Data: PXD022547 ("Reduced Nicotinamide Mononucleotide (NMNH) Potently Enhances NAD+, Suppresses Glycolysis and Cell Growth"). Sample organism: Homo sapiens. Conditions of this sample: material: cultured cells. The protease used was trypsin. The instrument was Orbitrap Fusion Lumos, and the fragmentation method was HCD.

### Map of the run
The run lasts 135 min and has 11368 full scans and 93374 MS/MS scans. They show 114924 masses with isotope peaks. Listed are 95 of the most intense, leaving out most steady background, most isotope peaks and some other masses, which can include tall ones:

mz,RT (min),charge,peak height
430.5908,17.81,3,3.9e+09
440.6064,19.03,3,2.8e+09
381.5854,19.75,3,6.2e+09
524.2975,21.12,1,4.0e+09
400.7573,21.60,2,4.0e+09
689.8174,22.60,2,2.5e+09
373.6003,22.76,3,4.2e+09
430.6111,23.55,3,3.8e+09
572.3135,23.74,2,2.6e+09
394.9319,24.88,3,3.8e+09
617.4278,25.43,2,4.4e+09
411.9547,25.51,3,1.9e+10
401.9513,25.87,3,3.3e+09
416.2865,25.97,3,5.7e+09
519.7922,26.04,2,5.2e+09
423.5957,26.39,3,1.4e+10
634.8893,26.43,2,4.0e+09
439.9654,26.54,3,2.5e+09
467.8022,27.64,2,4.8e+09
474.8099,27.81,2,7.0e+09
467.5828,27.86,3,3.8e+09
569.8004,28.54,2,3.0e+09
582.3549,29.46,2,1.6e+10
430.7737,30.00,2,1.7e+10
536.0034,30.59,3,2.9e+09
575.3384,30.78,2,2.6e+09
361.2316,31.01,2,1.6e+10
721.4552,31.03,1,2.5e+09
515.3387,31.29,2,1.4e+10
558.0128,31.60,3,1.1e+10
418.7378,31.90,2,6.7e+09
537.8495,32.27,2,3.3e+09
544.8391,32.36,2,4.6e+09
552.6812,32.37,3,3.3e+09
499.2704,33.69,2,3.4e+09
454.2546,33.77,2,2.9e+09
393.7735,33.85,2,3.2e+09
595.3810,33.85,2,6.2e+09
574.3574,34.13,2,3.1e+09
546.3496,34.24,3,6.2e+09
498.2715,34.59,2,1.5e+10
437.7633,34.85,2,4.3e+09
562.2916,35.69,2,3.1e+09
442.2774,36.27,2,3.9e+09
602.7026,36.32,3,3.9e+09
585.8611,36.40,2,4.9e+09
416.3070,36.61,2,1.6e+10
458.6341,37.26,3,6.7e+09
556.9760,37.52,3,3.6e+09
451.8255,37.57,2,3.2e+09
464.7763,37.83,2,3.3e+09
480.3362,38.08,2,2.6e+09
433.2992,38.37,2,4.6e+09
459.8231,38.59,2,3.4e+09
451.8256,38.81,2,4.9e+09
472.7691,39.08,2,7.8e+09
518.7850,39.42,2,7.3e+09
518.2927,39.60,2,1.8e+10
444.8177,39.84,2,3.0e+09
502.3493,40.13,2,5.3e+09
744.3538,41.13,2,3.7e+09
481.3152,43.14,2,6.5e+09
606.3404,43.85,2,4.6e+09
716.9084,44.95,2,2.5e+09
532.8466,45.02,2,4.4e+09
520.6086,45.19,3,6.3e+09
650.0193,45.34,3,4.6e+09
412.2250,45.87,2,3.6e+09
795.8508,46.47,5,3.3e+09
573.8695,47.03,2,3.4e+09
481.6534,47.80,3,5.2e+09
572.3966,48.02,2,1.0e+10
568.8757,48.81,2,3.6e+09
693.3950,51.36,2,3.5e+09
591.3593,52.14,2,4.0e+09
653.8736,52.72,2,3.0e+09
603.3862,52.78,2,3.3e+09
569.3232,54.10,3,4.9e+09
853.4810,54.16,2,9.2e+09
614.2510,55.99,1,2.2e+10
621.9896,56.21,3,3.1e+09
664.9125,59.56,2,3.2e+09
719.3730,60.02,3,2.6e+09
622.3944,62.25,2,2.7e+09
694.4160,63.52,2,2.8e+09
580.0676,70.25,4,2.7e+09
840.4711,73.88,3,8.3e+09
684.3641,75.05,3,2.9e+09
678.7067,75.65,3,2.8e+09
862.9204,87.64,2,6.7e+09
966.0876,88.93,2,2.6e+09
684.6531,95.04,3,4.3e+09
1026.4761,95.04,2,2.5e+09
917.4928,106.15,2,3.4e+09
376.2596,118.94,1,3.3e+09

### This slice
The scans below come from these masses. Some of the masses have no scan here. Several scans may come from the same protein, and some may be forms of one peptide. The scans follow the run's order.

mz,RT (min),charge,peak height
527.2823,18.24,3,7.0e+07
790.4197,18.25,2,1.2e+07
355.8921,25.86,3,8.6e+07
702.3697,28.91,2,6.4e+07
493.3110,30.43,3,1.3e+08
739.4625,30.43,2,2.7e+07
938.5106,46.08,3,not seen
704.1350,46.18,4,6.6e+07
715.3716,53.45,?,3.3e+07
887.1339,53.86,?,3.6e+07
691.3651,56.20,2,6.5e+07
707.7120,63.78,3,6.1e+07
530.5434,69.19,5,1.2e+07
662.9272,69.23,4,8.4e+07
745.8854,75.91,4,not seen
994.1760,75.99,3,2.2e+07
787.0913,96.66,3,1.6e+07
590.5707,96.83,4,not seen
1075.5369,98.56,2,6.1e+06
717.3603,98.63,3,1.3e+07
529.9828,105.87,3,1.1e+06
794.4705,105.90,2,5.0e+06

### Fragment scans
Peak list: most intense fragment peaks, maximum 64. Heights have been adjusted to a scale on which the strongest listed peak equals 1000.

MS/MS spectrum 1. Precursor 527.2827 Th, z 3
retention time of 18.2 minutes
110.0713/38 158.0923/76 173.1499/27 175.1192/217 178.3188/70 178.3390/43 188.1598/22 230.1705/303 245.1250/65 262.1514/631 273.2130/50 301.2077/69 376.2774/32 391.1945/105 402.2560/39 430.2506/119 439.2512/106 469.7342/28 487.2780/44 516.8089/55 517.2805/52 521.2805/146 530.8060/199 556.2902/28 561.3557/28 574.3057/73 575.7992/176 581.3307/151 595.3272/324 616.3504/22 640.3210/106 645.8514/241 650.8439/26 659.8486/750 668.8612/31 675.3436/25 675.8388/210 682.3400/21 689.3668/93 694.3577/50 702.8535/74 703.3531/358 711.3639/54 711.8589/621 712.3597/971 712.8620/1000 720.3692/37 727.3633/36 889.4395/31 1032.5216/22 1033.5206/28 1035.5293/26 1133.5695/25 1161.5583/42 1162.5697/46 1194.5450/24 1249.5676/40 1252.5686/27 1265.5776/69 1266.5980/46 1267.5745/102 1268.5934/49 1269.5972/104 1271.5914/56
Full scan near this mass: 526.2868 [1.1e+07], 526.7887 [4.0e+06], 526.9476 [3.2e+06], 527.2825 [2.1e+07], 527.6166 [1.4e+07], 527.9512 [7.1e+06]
Fragment annotation:
ion	m/z
y1+ +R	175.1192
y2+ +S	262.1514
y3+ +E	391.1945
y5++ +K(tmt)E	439.2512
y8++ +GSE	575.7992
y9++ +E	640.3210
b1+ +(tmt)-A	301.2077
b2+ +E	430.2506
b4+ +GS	574.3057
b5+ +E	703.3531
b6++ +K(tmt)	530.8060
b7++ +E	595.3272
b8++ +E	659.8486
y1-NH3+	158.0923
y2-NH3+	245.1250
y8-NH3+	1133.5695
b4-H2O+	556.2902
b8-H2O++	650.8439
b9-H2O++	694.3577
a1+	273.2130
a2+	402.2560
precursor-H2O+++	521.2805
EK(tmt)E internal	616.3504
whole tag	230.1705
Best hit: (tmt)-AEGSEK(tmt)EESR (very high)

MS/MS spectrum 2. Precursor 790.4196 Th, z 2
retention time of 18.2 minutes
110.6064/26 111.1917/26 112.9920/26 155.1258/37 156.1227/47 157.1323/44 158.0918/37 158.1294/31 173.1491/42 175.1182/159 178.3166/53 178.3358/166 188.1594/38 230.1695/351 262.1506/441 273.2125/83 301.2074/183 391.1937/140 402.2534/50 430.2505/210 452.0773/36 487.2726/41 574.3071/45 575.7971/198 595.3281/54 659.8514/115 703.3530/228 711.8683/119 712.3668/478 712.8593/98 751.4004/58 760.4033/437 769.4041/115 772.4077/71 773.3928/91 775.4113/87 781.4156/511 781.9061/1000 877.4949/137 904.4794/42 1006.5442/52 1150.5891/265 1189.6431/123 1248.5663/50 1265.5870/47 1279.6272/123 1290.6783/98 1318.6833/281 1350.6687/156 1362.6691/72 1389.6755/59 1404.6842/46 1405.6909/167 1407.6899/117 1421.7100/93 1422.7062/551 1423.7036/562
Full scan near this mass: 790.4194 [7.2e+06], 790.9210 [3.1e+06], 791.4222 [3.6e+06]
The same neutral mass as scan 1, at another charge and at about the same time. Recurring here: scan 1's b4+, b5+, b7++, b8++, y1+, y2+, y3+ and y8++.
Fragment annotation:
ion	m/z
y1+ +R	175.1182
y2+ +S	262.1506
y3+ +E	391.1937
y5+ +K(tmt)E	877.4949
y6+ +E	1006.5442
y8+ +GS	1150.5891
y8++	575.7971
y9+ +E	1279.6272
b1+ +(tmt)-A	301.2074
b2+ +E	430.2505
b3+ +G	487.2726
b4+ +S	574.3071
b5+ +E	703.3530
b7+ +K(tmt)E	1189.6431
b7++	595.3281
b8+ +E	1318.6833
b8++	659.8514
y1-NH3+	158.0918
a1+	273.2125
a2+	402.2534
precursor-H2O++	781.4156
precursor-NH3++	781.9061
whole tag	230.1695
Best hit: (tmt)-AEGSEK(tmt)EESR (very high)

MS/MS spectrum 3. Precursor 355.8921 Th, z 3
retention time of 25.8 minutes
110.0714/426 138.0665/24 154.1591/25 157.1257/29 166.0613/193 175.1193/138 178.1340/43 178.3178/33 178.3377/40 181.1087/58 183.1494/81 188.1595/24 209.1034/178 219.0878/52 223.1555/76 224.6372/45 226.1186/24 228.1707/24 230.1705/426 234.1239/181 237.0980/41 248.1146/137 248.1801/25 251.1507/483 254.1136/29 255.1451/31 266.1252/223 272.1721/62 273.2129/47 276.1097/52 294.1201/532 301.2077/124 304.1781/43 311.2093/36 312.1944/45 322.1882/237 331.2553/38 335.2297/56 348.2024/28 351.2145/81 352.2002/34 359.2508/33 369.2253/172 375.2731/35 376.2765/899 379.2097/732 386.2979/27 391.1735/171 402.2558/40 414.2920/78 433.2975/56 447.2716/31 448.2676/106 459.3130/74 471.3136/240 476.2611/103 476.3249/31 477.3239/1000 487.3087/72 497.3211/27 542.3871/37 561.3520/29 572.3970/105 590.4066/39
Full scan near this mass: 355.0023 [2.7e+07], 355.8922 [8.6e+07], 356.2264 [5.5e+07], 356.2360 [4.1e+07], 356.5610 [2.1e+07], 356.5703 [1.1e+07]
Fragment annotation:
ion	m/z
y1+ +R	175.1193
y2+ +P	272.1721
y3+ +P	369.2253
b3+ +(tmt)-LSG	487.3087
y2-NH3+	255.1451
y3-H2O+	351.2145
y3-NH3+	352.2002
a3+	459.3130
whole tag	230.1705
Best hit: (tmt)-LSGPLPPR (low)

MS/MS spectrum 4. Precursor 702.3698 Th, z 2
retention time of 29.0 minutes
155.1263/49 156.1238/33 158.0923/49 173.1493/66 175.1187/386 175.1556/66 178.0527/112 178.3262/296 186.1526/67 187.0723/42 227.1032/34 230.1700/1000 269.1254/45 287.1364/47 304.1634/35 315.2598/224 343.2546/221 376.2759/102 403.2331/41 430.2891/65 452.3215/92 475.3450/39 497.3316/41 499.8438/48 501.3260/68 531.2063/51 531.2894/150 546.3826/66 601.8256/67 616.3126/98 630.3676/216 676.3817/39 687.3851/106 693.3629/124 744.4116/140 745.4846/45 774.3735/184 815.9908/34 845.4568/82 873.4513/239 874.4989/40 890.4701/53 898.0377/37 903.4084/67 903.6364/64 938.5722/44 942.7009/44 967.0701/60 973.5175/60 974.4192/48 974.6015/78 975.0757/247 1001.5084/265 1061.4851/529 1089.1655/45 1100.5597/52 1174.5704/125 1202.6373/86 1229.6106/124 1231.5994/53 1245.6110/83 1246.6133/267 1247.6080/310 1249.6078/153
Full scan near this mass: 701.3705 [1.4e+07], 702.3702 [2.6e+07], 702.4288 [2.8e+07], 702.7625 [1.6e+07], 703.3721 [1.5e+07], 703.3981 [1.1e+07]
Fragment annotation:
ion	m/z
y1+ +R	175.1187
y2+ +E	304.1634
y3+ +V	403.2331
y4+ +Q	531.2894
y7+ +GGE	774.3735
y8+ +E	903.4084
y10+ +SA	1061.4851
b1+ +(tmt)-I	343.2546
b2+ +S	430.2891
b3+ +A	501.3260
b4+ +E	630.3676
b5+ +G	687.3851
b6+ +G	744.4116
b7+ +E	873.4513
b8+ +Q	1001.5084
b9+ +V	1100.5597
b10+ +E	1229.6106
y1-NH3+	158.0923
y2-NH3+	287.1364
a1+	315.2598
a7+	845.4568
a8+	973.5175
precursor-H2O++	693.3629
EG internal	187.0723
whole tag	230.1700
Best hit: (tmt)-ISAEGGEQVER (very high)
Likely co-fragmented peptide: (tmt)-AEADK(tmt)NDK(tmt)AVK(tmt)/3 at m/z 702.43, with y1+ 376.2759, y2+ 475.3450, y3+ 546.3826, b4+ 616.3126, y4+ 903.6364, b7+ 1202.6373

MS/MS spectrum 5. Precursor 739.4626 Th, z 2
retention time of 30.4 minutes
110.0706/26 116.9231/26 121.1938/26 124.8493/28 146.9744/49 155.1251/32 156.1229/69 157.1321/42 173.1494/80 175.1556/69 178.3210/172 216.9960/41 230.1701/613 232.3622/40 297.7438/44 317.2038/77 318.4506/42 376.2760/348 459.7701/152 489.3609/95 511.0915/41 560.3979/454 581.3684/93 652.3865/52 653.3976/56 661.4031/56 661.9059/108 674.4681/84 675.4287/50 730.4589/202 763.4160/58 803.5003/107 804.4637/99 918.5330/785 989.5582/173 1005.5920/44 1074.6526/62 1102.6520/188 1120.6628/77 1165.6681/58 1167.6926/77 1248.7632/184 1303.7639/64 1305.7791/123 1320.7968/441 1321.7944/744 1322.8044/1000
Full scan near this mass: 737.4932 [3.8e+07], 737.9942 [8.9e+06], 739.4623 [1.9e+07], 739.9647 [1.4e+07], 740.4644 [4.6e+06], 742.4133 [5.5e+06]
Fragment annotation:
ion	m/z
y1+ +K(tmt)	376.2760
y2+ +L	489.3609
y3+ +A	560.3979
y4+ +D	675.4287
y5+ +E	804.4637
y6++ +K(tmt)	581.3684
b1+ +(tmt)-S	317.2038
b2+ +K(tmt)	674.4681
b3+ +E	803.5003
b4+ +D	918.5330
b4++	459.7701
b5+ +A	989.5582
b6+ +L	1102.6520
a6+	1074.6526
precursor-H2O++	730.4589
whole tag	230.1701
Best hit: (tmt)-SK(tmt)EDALK(tmt) (very high)

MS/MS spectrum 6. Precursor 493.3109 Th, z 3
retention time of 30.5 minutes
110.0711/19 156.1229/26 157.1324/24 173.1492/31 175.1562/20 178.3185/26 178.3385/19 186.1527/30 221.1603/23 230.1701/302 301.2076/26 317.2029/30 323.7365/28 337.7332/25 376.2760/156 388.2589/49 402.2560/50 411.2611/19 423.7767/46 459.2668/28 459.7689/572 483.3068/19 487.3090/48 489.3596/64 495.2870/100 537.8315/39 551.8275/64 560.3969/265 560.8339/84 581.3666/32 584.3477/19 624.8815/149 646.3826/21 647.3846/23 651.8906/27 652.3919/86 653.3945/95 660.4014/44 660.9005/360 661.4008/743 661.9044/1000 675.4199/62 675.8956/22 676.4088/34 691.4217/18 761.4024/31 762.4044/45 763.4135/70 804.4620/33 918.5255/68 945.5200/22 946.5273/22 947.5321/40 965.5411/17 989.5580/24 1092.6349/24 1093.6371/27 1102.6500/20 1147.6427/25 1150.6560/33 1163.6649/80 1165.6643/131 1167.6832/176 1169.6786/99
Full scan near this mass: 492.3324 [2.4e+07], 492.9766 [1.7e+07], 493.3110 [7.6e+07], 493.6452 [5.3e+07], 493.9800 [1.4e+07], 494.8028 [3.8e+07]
Same neutral mass as scan 5, at another charge and at about the same time. The peaks in common include that scan's b5+, b6+, y1+, y2+, y3+, y4+, y5+ and y6++.
Fragment annotation:
ion	m/z
y1+ +K(tmt)	376.2760
y2+ +L	489.3596
y3+ +A	560.3969
y4+ +D	675.4199
y5+ +E	804.4620
y6++ +K(tmt)	581.3666
b1+ +(tmt)-S	317.2029
b2++ +K(tmt)	337.7332
b3++ +E	402.2560
b4+ +D	918.5255
b4++	459.7689
b5+ +A	989.5580
b5++	495.2870
b6+ +L	1102.6500
b6++	551.8275
precursor-H2O+++	487.3090
whole tag	230.1701
Best hit: (tmt)-SK(tmt)EDALK(tmt) (very high)

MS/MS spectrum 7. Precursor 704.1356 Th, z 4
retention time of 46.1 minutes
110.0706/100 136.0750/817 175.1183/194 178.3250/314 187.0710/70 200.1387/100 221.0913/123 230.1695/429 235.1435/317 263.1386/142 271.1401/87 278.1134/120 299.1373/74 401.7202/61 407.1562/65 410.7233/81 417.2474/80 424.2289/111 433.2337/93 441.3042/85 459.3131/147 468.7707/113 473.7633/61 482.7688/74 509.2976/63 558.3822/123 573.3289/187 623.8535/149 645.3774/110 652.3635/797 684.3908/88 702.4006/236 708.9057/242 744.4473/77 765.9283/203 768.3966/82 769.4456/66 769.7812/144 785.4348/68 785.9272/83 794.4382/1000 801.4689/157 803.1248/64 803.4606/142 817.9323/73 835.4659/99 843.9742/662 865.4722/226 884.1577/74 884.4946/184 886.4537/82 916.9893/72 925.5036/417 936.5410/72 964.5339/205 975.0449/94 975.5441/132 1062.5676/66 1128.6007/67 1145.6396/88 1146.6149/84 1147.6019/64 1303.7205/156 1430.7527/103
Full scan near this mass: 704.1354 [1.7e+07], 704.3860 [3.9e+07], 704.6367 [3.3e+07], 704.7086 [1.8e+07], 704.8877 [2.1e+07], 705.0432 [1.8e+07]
Fragment annotation:
ion	m/z
y1+ +R	175.1183
y3+ +LE	417.2474
y7++	509.2976
y9+ +GA	1145.6396
y9++	573.3289
y10++ +T	623.8535
y11+ +G	1303.7205
y11++	652.3635
y12++ +L	708.9057
y13++ +N	765.9283
y14++ +G	794.4382
y15++ +V	843.9742
y16++ +Y	925.5036
y17++ +V	975.0449
y18+++ +K(tmt)	769.4456
y19+++ +T	803.1248
y22+++ +GGE	884.1577
b2+ +YG	221.0913
b3+ +G	278.1134
b4+ +E	407.1562
b6+ +TK(tmt)	865.4722
b6++	433.2337
b7+ +V	964.5339
b7++	482.7688
y14-H2O++	785.4348
y14-NH3++	785.9272
y15-NH3++	835.4659
y16-NH3++	916.9893
b6-H2O++	424.2289
b7-H2O++	473.7633
a7+	936.5410
GE internal	187.0710
VY-CO internal	235.1435
VY internal	263.1386
VGN internal	271.1401
TK(tmt)-H2O internal	441.3042
TK(tmt) internal	459.3131
TK(tmt)V internal	558.3822
GETK(tmt) internal	645.3774
Y immonium	136.0750
whole tag	230.1695
y18+++ 13C	769.7812
y19+++ 13C	803.4606
y22+++ 13C	884.4946
y17++ 13C	975.5441
Best hit: YGGETK(tmt)VYVGNLGTGAGK(tmt)GELER (very high)

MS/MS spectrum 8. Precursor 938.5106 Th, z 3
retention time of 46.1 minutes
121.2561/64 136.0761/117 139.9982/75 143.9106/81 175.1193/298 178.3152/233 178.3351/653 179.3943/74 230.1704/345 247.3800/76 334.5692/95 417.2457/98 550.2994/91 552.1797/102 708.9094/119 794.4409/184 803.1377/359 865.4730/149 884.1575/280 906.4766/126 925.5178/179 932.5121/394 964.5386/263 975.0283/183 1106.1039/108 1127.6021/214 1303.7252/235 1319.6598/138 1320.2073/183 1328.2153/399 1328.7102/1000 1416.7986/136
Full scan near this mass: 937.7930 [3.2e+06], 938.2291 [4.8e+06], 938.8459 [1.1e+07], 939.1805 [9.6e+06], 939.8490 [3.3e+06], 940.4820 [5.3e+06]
Same neutral mass as scan 7, in a different charge state and at about the same time. Recurring here: that scan's y1+, y3+, y11+, y12++, y14++, y16++, y17++ and y22+++.
Fragment annotation:
ion	m/z
y1+ +R	175.1193
y3+ +LE	417.2457
y11+	1303.7252
y12+ +L	1416.7986
y12++	708.9094
y14++ +GN	794.4409
y16++ +YV	925.5178
y17++ +V	975.0283
y22+++	884.1575
b6+	865.4730
b7+ +V	964.5386
b8+ +Y	1127.6021
b18++	1106.1039
b22++	1320.2073
precursor-H2O+++	932.5121
Y immonium	136.0761
whole tag	230.1704
Best hit: YGGETK(tmt)VYVGNLGTGAGK(tmt)GELER (high)

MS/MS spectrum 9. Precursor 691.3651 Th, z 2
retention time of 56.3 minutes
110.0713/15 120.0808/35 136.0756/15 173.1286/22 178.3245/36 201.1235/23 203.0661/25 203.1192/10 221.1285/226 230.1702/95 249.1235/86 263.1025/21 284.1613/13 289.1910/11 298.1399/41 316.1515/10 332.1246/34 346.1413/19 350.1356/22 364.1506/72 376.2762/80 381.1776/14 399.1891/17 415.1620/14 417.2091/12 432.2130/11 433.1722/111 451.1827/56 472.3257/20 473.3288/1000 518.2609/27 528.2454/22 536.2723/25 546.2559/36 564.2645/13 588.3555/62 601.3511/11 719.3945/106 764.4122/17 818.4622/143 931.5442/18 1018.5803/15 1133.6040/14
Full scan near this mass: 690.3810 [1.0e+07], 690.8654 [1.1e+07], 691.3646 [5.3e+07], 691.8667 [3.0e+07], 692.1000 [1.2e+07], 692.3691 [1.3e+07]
Fragment annotation:
ion	m/z
y1+ +K(tmt)	376.2762
y2+ +P	473.3288
y3+ +D	588.3555
y4+ +M	719.3945
y5+ +V	818.4622
y6+ +I	931.5442
y7+ +S	1018.5803
y8+ +D	1133.6040
b2+ +TF	249.1235
b3+ +D	364.1506
b4+ +S	451.1827
b5+ +I	564.2645
b3-H2O+	346.1413
b4-H2O+	433.1722
b5-H2O+	546.2559
a2+	221.1285
a5+	536.2723
SI-CO internal	173.1286
SI internal	201.1235
DS internal	203.0661
FD internal	263.1025
DSI-H2O internal	298.1399
DSI internal	316.1515
FDS-H2O internal	332.1246
FDS internal	350.1356
F immonium	120.0808
whole tag	230.1702
Best hit: TFDSIVMDPK(tmt) (very high)

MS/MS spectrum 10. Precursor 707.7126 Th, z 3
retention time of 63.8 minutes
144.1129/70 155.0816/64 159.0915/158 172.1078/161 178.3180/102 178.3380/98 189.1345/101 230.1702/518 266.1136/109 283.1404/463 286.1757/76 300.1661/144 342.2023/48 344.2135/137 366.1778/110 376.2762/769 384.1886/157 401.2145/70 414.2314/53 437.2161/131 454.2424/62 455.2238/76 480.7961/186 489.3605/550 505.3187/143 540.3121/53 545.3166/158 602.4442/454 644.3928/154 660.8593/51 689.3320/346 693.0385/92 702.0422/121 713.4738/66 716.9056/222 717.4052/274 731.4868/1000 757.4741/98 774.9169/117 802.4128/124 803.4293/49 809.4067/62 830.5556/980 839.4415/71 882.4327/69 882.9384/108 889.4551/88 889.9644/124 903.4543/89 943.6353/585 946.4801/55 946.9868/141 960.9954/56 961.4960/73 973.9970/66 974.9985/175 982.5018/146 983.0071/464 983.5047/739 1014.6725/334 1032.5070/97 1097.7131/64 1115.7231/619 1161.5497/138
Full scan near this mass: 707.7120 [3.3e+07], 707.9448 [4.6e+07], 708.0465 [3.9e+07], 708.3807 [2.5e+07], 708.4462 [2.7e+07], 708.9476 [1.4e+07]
Fragment annotation:
ion	m/z
y1+ +K(tmt)	376.2762
y2+ +E	505.3187
y5++ +WLR	480.7961
y6++ +E	545.3166
y9++ +LTE	716.9056
y12++ +TED	889.4551
b1+ +(tmt)-N	344.2135
b4+ +TED	689.3320
b5+ +L	802.4128
b6+ +T	903.4543
b7+ +E	1032.5070
b8+ +E	1161.5497
y3-NH3+	644.3928
y4-NH3+	757.4741
precursor-NH3+++	702.0422
W immonium	159.0915
whole tag	230.1702
y9++ 13C	717.4052
y12++ 13C	889.9644
Best hit: (tmt)-NTEDLTEEWLREK(tmt) (very high)

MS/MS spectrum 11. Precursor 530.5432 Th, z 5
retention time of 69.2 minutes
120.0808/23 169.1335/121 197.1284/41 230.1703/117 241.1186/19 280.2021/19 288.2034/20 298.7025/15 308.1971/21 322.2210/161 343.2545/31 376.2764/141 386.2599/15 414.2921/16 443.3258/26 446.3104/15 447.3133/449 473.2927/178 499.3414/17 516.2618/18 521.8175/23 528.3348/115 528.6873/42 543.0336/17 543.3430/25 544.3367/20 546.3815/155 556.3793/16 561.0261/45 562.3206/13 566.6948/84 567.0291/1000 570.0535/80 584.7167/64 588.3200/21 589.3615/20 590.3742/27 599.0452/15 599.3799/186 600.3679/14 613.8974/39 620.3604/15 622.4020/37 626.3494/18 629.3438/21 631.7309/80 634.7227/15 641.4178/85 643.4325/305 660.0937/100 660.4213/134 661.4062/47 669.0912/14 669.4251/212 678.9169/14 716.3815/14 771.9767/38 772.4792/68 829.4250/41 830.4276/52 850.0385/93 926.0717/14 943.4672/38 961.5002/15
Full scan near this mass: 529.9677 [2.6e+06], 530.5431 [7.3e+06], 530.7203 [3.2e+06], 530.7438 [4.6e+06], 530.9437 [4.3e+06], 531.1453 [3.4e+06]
Fragment annotation:
ion	m/z
y1+ +K(tmt)	376.2764
y2+ +A	447.3133
y3+ +V	546.3815
y4+ +P	643.4325
y4++	322.2210
b1+ +(tmt)-I	343.2545
b2+ +A	414.2921
b3+ +N	528.3348
b4+ +I	641.4178
b6++ +LK(tmt)	556.3793
b7++ +D	613.8974
b8+++ +K(tmt)	528.6873
b9++ +D	850.0385
b9+++	567.0291
b10+++ +P	599.3799
b11+++ +P	631.7309
b12+++ +I	669.4251
PV-CO internal	169.1335
PV internal	197.1284
PPI internal	308.1971
K(tmt)D internal	473.2927
DK(tmt)D internal	588.3200
whole tag	230.1703
Best hit: (tmt)-IANILK(tmt)DK(tmt)DPPIPVAK(tmt) (very high)

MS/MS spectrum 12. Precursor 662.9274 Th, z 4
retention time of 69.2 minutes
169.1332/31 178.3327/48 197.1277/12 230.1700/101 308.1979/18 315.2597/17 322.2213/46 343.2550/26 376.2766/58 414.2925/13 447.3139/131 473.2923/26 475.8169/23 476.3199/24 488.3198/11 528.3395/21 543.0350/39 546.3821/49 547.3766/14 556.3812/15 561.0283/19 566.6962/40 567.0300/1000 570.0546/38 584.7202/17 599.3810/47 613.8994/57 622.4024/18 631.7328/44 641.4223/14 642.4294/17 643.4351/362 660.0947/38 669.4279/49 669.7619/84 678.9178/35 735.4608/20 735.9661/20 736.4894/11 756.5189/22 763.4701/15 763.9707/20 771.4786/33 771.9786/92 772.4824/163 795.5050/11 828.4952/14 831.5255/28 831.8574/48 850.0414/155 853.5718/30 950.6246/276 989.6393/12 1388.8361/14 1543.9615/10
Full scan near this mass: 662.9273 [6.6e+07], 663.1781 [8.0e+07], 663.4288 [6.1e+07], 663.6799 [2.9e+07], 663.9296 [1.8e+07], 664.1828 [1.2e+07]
The same neutral mass as scan 11, at another charge and at about the same time. The peaks in common include that scan's b10+++, b11+++, b12+++, y1+, y2+, y3+, y4+ and y4++.
Fragment annotation:
ion	m/z
y1+ +K(tmt)	376.2766
y2+ +A	447.3139
y3+ +V	546.3821
y4+ +P	643.4351
y4++	322.2213
y5+ +I	756.5189
y6+ +P	853.5718
y7+ +P	950.6246
y7++	475.8169
b1+ +(tmt)-I	343.2550
b2+ +A	414.2925
b3+ +N	528.3395
b4+ +I	641.4223
b6++ +LK(tmt)	556.3812
b7++ +D	613.8994
b9++ +K(tmt)D	850.0414
b9+++	567.0300
b10+++ +P	599.3810
b11+++ +P	631.7328
b12+++ +I	669.4279
b5-H2O+	736.4894
b6-H2O++	547.3766
a1+	315.2597
PV-CO internal	169.1332
PV internal	197.1277
PPI internal	308.1979
K(tmt)D internal	473.2923
whole tag	230.1700
y7++ 13C	476.3199
b12+++ 13C	669.7619
Best hit: (tmt)-IANILK(tmt)DK(tmt)DPPIPVAK(tmt) (very high)

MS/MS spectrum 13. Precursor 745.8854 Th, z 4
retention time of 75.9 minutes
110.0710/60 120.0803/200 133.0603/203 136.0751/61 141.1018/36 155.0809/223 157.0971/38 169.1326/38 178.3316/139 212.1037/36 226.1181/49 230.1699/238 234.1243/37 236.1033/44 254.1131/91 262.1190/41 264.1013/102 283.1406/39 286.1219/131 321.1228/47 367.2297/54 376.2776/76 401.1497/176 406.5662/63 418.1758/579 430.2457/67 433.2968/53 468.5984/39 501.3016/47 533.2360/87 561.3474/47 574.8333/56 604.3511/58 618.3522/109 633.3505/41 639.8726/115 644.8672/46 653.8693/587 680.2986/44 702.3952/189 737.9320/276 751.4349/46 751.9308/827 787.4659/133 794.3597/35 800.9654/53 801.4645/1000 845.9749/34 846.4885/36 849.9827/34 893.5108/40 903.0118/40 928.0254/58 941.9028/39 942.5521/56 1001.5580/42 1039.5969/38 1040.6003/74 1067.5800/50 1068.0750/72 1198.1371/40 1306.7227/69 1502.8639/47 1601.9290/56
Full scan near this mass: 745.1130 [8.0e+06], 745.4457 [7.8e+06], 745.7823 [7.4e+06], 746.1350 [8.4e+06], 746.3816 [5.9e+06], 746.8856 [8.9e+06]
Fragment annotation:
ion	m/z
y1+ +N	133.0603
y2+ +M	264.1013
y3+ +G	321.1228
y4+ +P	418.1758
b1+ +(tmt)-H	367.2297
b5++	501.3016
b6++ +F	574.8333
b7++ +S	618.3522
b8+ +A	1306.7227
b8++	653.8693
b9++ +P	702.3952
b9+++	468.5984
b10+ +V	1502.8639
b10++	751.9308
b11+ +V	1601.9290
b11++	801.4645
b12++ +P	849.9827
b13++ +S	893.5108
b16++ +SFN	1067.5800
b19++ +FGG	1198.1371
y4-NH3+	401.1497
b8-H2O++	644.8672
b14-H2O++	928.0254
b15-H2O++	1001.5580
GP internal	155.0809
GGP internal	212.1037
GPA internal	226.1181
FN-CO internal	234.1243
FN internal	262.1190
GGPA internal	283.1406
PGM internal	286.1219
PSSFN internal	533.2360
H immonium	110.0710
F immonium	120.0803
Y immonium	136.0751
whole tag	230.1699
b16++ 13C	1068.0750
Best hit: (tmt)-HGGYK(tmt)FSAPVVPSSFNFGGPAPGMN (very high)

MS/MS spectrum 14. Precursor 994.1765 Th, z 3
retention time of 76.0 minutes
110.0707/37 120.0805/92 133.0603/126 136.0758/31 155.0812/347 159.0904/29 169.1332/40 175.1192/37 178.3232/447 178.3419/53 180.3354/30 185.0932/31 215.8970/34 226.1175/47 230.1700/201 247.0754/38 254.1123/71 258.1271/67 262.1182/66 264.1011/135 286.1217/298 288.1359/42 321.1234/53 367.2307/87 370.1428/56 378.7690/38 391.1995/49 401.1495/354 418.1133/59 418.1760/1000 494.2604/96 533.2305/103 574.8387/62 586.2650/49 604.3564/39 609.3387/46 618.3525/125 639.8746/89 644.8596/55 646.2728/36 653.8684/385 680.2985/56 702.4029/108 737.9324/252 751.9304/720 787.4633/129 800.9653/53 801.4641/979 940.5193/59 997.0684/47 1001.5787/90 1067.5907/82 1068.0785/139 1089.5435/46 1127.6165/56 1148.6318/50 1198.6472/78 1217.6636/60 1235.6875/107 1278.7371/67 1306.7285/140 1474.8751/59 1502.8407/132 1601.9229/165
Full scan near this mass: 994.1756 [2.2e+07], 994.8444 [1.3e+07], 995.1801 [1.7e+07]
The same neutral mass as scan 13, at another charge and at about the same time. Recurring here: that scan's b10++, b11+, b11++, b16++, y1+, y2+, y3+ and y4+.
Fragment annotation:
ion	m/z
y1+ +N	133.0603
y2+ +M	264.1011
y3+ +G	321.1234
y4+ +P	418.1760
y6+ +PA	586.2650
b1+ +(tmt)-H	367.2307
b5+	1001.5787
b6++ +F	574.8387
b7+ +S	1235.6875
b7++	618.3525
b8+ +A	1306.7285
b8++	653.8684
b9++ +P	702.4029
b10+ +V	1502.8407
b10++	751.9304
b11+ +V	1601.9229
b11++	801.4641
b16++	1067.5907
y2-NH3+	247.0754
y4-NH3+	401.1495
b7-H2O++	609.3387
b8-H2O++	644.8596
a8+	1278.7371
GP internal	155.0812
PS internal	185.0932
GPA internal	226.1175
FN internal	262.1182
PGM internal	286.1217
H immonium	110.0707
F immonium	120.0805
Y immonium	136.0758
whole tag	230.1700
Best hit: (tmt)-HGGYK(tmt)FSAPVVPSSFNFGGPAPGMN (very high)

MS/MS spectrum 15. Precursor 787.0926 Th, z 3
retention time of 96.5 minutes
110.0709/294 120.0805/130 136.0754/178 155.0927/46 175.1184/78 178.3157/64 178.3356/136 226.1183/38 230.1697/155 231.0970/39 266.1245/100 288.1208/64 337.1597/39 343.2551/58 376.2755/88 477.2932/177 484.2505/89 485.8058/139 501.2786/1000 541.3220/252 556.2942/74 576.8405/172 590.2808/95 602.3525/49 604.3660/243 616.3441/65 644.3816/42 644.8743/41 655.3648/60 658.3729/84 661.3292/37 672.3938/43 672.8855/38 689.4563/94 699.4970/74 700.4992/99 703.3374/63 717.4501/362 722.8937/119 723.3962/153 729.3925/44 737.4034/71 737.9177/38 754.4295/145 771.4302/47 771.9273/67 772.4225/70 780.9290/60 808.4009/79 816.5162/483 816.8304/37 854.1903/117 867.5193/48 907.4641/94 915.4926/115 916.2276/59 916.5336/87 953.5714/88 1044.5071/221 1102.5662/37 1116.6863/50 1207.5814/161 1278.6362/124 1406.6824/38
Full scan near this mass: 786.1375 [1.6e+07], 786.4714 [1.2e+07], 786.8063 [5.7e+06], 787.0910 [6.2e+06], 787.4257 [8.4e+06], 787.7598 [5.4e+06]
Fragment annotation:
ion	m/z
y1+ +R	175.1184
y4+ +PQT	501.2786
y6+ +SD	703.3374
y8+ +VL	915.4926
y11+ +AYE	1278.6362
y12+ +Q	1406.6824
b1+ +(tmt)-L	343.2551
b3+ +FN	604.3660
b4+ +L	717.4501
b5+ +V	816.5162
b6+ +H	953.5714
b6++	477.2932
b7++ +Q	541.3220
b8++ +A	576.8405
b9++ +Y	658.3729
b10++ +E	722.8937
b11++ +V	772.4225
y4-NH3+	484.2505
a4+	689.4563
PQ internal	226.1183
HQ internal	266.1245
HQA internal	337.1597
H immonium	110.0709
F immonium	120.0805
Y immonium	136.0754
whole tag	230.1697
b10++ 13C	723.3962
Best hit: (tmt)-LFNLVHQAYEVLSDPQTR (very high)

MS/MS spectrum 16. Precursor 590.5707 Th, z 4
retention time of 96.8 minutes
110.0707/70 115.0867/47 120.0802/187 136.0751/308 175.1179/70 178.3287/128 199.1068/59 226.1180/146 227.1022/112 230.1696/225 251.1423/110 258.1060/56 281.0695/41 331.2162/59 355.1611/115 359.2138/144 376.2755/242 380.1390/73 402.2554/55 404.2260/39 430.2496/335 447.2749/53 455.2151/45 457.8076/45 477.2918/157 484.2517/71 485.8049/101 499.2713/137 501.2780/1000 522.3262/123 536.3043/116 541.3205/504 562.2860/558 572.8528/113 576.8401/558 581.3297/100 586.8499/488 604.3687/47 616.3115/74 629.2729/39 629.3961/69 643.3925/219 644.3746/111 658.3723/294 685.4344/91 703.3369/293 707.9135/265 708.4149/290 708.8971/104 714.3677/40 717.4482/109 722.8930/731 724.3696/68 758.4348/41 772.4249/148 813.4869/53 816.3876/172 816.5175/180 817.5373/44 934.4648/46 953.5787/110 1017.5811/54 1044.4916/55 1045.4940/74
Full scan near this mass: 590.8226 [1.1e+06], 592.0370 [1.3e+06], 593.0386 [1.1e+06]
Same neutral mass as scan 15, in a different charge state and at about the same time. Shared peaks include scan 15's b7++, b8++, b9++, b10++, b11++, y1+, y4+ and y6+.
Fragment annotation:
ion	m/z
y1+ +R	175.1179
y3+ +QT	404.2260
y4+ +P	501.2780
y4++	251.1423
y5+ +D	616.3115
y6+ +S	703.3369
b3+ +(tmt)-LFN	604.3687
b4+ +L	717.4482
b5+ +V	816.5175
b6+ +H	953.5787
b6++	477.2918
b7++ +Q	541.3205
b8++ +A	576.8401
b9++ +Y	658.3723
b10++ +E	722.8930
b11++ +V	772.4249
y4-NH3+	484.2517
PQ internal	226.1180
H immonium	110.0707
F immonium	120.0802
Y immonium	136.0751
whole tag	230.1696
Best hit: (tmt)-LFNLVHQAYEVLSDPQTR (very high)

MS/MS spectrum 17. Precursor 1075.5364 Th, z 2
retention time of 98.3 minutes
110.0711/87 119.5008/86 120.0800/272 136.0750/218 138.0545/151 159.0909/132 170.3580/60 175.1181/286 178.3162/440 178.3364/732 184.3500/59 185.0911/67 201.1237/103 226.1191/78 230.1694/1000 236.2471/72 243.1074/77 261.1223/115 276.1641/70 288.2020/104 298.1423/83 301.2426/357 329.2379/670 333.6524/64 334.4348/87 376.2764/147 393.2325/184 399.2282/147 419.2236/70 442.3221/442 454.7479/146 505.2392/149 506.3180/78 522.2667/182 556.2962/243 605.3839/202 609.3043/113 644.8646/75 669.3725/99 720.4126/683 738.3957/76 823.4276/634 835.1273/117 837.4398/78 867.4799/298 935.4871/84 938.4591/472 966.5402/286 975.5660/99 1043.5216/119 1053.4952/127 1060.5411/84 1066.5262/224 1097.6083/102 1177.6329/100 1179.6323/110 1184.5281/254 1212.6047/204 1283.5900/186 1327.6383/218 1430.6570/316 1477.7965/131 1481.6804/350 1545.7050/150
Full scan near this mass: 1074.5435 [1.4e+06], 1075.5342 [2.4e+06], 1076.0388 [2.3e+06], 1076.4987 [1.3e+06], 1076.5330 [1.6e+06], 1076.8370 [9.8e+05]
Fragment annotation:
ion	m/z
y1+ +R	175.1181
y4+ +PYS	522.2667
y5+ +S	609.3043
y7+ +TI	823.4276
y8+ +D	938.4591
y9+ +D	1053.4952
y10+ +M	1184.5281
y11+ +V	1283.5900
y12+ +F	1430.6570
y13+ +D	1545.7050
b1+ +(tmt)-V	329.2379
b2+ +L	442.3221
b3+ +Y	605.3839
b4+ +D	720.4126
b5+ +F	867.4799
b6+ +V	966.5402
b8+ +MD	1212.6047
b9+ +D	1327.6383
y4-NH3+	505.2392
a1+	301.2426
precursor-H2O++	1066.5262
SP internal	185.0911
IS internal	201.1237
PY internal	261.1223
F immonium	120.0800
Y immonium	136.0750
whole tag	230.1694
Best hit: (tmt)-VLYDFVMDDTISPYSR (very high)

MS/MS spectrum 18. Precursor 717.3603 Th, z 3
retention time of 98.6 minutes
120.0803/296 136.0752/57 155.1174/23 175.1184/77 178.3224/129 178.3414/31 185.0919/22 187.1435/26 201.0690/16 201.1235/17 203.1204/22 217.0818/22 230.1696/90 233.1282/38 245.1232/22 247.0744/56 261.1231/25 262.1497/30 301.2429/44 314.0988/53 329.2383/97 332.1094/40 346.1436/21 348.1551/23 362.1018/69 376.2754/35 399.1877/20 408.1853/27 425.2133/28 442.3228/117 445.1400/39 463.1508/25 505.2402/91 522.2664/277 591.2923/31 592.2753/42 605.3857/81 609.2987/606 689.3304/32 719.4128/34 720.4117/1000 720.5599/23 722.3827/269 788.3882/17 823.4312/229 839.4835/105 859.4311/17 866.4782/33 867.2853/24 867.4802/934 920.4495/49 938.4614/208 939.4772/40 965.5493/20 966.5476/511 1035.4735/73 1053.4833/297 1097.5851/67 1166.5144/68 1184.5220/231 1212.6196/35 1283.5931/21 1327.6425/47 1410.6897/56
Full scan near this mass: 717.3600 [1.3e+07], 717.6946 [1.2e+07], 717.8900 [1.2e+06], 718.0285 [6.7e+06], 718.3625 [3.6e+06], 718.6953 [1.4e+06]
The same neutral mass as scan 17, in a different charge state and at about the same time. Recurring here: scan 17's y1+, y4+, y5+, y7+, y8+, y9+, y10+ and y11+.
Fragment annotation:
ion	m/z
y1+ +R	175.1184
y2+ +S	262.1497
y3+ +Y	425.2133
y4+ +P	522.2664
y5+ +S	609.2987
y6+ +I	722.3827
y7+ +T	823.4312
y8+ +D	938.4614
y9+ +D	1053.4833
y10+ +M	1184.5220
y11+ +V	1283.5931
b1+ +(tmt)-V	329.2383
b2+ +L	442.3228
b3+ +Y	605.3857
b4+ +D	720.4117
b5+ +F	867.4802
b6+ +V	966.5476
b7+ +M	1097.5851
b8+ +D	1212.6196
b9+ +D	1327.6425
y2-NH3+	245.1232
y3-NH3+	408.1853
y4-NH3+	505.2402
y5-H2O+	591.2923
y5-NH3+	592.2753
y8-H2O+	920.4495
y9-H2O+	1035.4735
y10-H2O+	1166.5144
b10-H2O+	1410.6897
a1+	301.2429
a5+	839.4835
SP internal	185.0919
IS internal	201.1235
DT internal	217.0818
PY-CO internal	233.1282
MD internal	247.0744
PY internal	261.1231
DDT-H2O internal	314.0988
DDT internal	332.1094
VMD internal	346.1436
SPY internal	348.1551
MDD internal	362.1018
MDDT internal	463.1508
F immonium	120.0803
Y immonium	136.0752
whole tag	230.1696
Best hit: (tmt)-VLYDFVMDDTISPYSR (very high)

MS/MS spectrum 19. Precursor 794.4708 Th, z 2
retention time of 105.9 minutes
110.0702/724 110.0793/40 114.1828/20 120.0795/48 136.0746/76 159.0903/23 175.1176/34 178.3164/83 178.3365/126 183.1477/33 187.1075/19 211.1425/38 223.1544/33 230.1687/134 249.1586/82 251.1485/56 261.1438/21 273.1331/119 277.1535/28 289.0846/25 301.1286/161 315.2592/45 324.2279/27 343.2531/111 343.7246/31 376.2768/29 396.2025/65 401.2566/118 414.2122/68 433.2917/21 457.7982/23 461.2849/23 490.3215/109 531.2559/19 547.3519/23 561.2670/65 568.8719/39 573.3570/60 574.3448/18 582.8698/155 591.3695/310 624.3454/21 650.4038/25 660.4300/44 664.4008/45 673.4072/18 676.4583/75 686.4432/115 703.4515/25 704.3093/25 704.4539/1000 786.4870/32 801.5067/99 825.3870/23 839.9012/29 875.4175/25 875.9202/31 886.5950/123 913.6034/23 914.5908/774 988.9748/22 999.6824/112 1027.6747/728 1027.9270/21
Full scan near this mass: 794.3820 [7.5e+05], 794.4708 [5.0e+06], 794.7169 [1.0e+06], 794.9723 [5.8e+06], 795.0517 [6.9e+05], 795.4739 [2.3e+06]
Fragment annotation:
ion	m/z
y2+ +LE	261.1438
y4+ +HY	561.2670
b1+ +(tmt)-L	343.2531
b2+ +F	490.3215
b3+ +T	591.3695
b4+ +L	704.4539
b5+ +P	801.5067
b6+ +L	914.5908
b7+ +L	1027.6747
b8++ +H	582.8698
b9++ +Y	664.4008
b3-H2O+	573.3570
b4-H2O+	686.4432
a1+	315.2592
a4+	676.4583
a6+	886.5950
a7+	999.6824
LP-CO internal	183.1477
LP internal	211.1425
LH-CO internal	223.1544
YL-CO internal	249.1586
LH internal	251.1485
HY-CO internal	273.1331
YL internal	277.1535
HY internal	301.1286
LPL internal	324.2279
LHY internal	414.2122
PLLH internal	461.2849
PLLHY internal	624.3454
H immonium	110.0702
F immonium	120.0795
Y immonium	136.0746
whole tag	230.1687
Best hit: (tmt)-LFTLPLLHYLE (very high)

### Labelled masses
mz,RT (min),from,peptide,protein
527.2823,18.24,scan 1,(tmt)-AEGSEK(tmt)EESR,LRRC47
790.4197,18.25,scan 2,(tmt)-AEGSEK(tmt)EESR,LRRC47
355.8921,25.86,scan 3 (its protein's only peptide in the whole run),(tmt)-LSGPLPPR (only a guess),"GMIP, if the peptide is right (rests on one peptide)"
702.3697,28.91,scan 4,(tmt)-ISAEGGEQVER,APOL2
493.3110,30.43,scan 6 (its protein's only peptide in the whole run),(tmt)-SK(tmt)EDALK(tmt),FSCB (rests on one peptide)
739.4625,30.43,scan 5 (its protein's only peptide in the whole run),(tmt)-SK(tmt)EDALK(tmt),FSCB (rests on one peptide)
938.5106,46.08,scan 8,YGGETK(tmt)VYVGNLGTGAGK(tmt)GELER,SRSF7
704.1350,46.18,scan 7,YGGETK(tmt)VYVGNLGTGAGK(tmt)GELER,SRSF7
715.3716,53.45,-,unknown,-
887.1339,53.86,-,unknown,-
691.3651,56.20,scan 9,TFDSIVMDPK(tmt),PDIA4
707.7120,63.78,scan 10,(tmt)-NTEDLTEEWLREK(tmt),GMFB
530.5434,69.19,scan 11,(tmt)-IANILK(tmt)DK(tmt)DPPIPVAK(tmt),PDIA4
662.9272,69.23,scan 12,(tmt)-IANILK(tmt)DK(tmt)DPPIPVAK(tmt),PDIA4
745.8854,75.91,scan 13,(tmt)-HGGYK(tmt)FSAPVVPSSFNFGGPAPGMN,IPO7
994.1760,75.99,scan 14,(tmt)-HGGYK(tmt)FSAPVVPSSFNFGGPAPGMN,IPO7
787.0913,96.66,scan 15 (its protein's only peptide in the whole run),(tmt)-LFNLVHQAYEVLSDPQTR,DNAJC11 (rests on one peptide)
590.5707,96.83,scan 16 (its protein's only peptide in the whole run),(tmt)-LFNLVHQAYEVLSDPQTR,DNAJC11 (rests on one peptide)
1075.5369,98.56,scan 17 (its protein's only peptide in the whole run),(tmt)-VLYDFVMDDTISPYSR,DEGS1 (rests on one peptide)
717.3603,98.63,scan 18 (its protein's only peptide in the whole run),(tmt)-VLYDFVMDDTISPYSR,DEGS1 (rests on one peptide)
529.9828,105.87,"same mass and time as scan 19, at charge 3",(tmt)-LFTLPLLHYLE,LRRC47
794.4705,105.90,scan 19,(tmt)-LFTLPLLHYLE,LRRC47

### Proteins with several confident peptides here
- Scans 1, 2 and 19: 2 peptides of Leucine-rich repeat-containing protein 47 (LRRC47, Q8N1G4). These scans cover residues 46-56 and 272-281 of its 583 residues.
- Scans 9, 11 and 12: 2 peptides of Protein disulfide-isomerase A4 (PDIA4, P13667). These scans cover residues 104-119 and 534-543 of its 645 residues.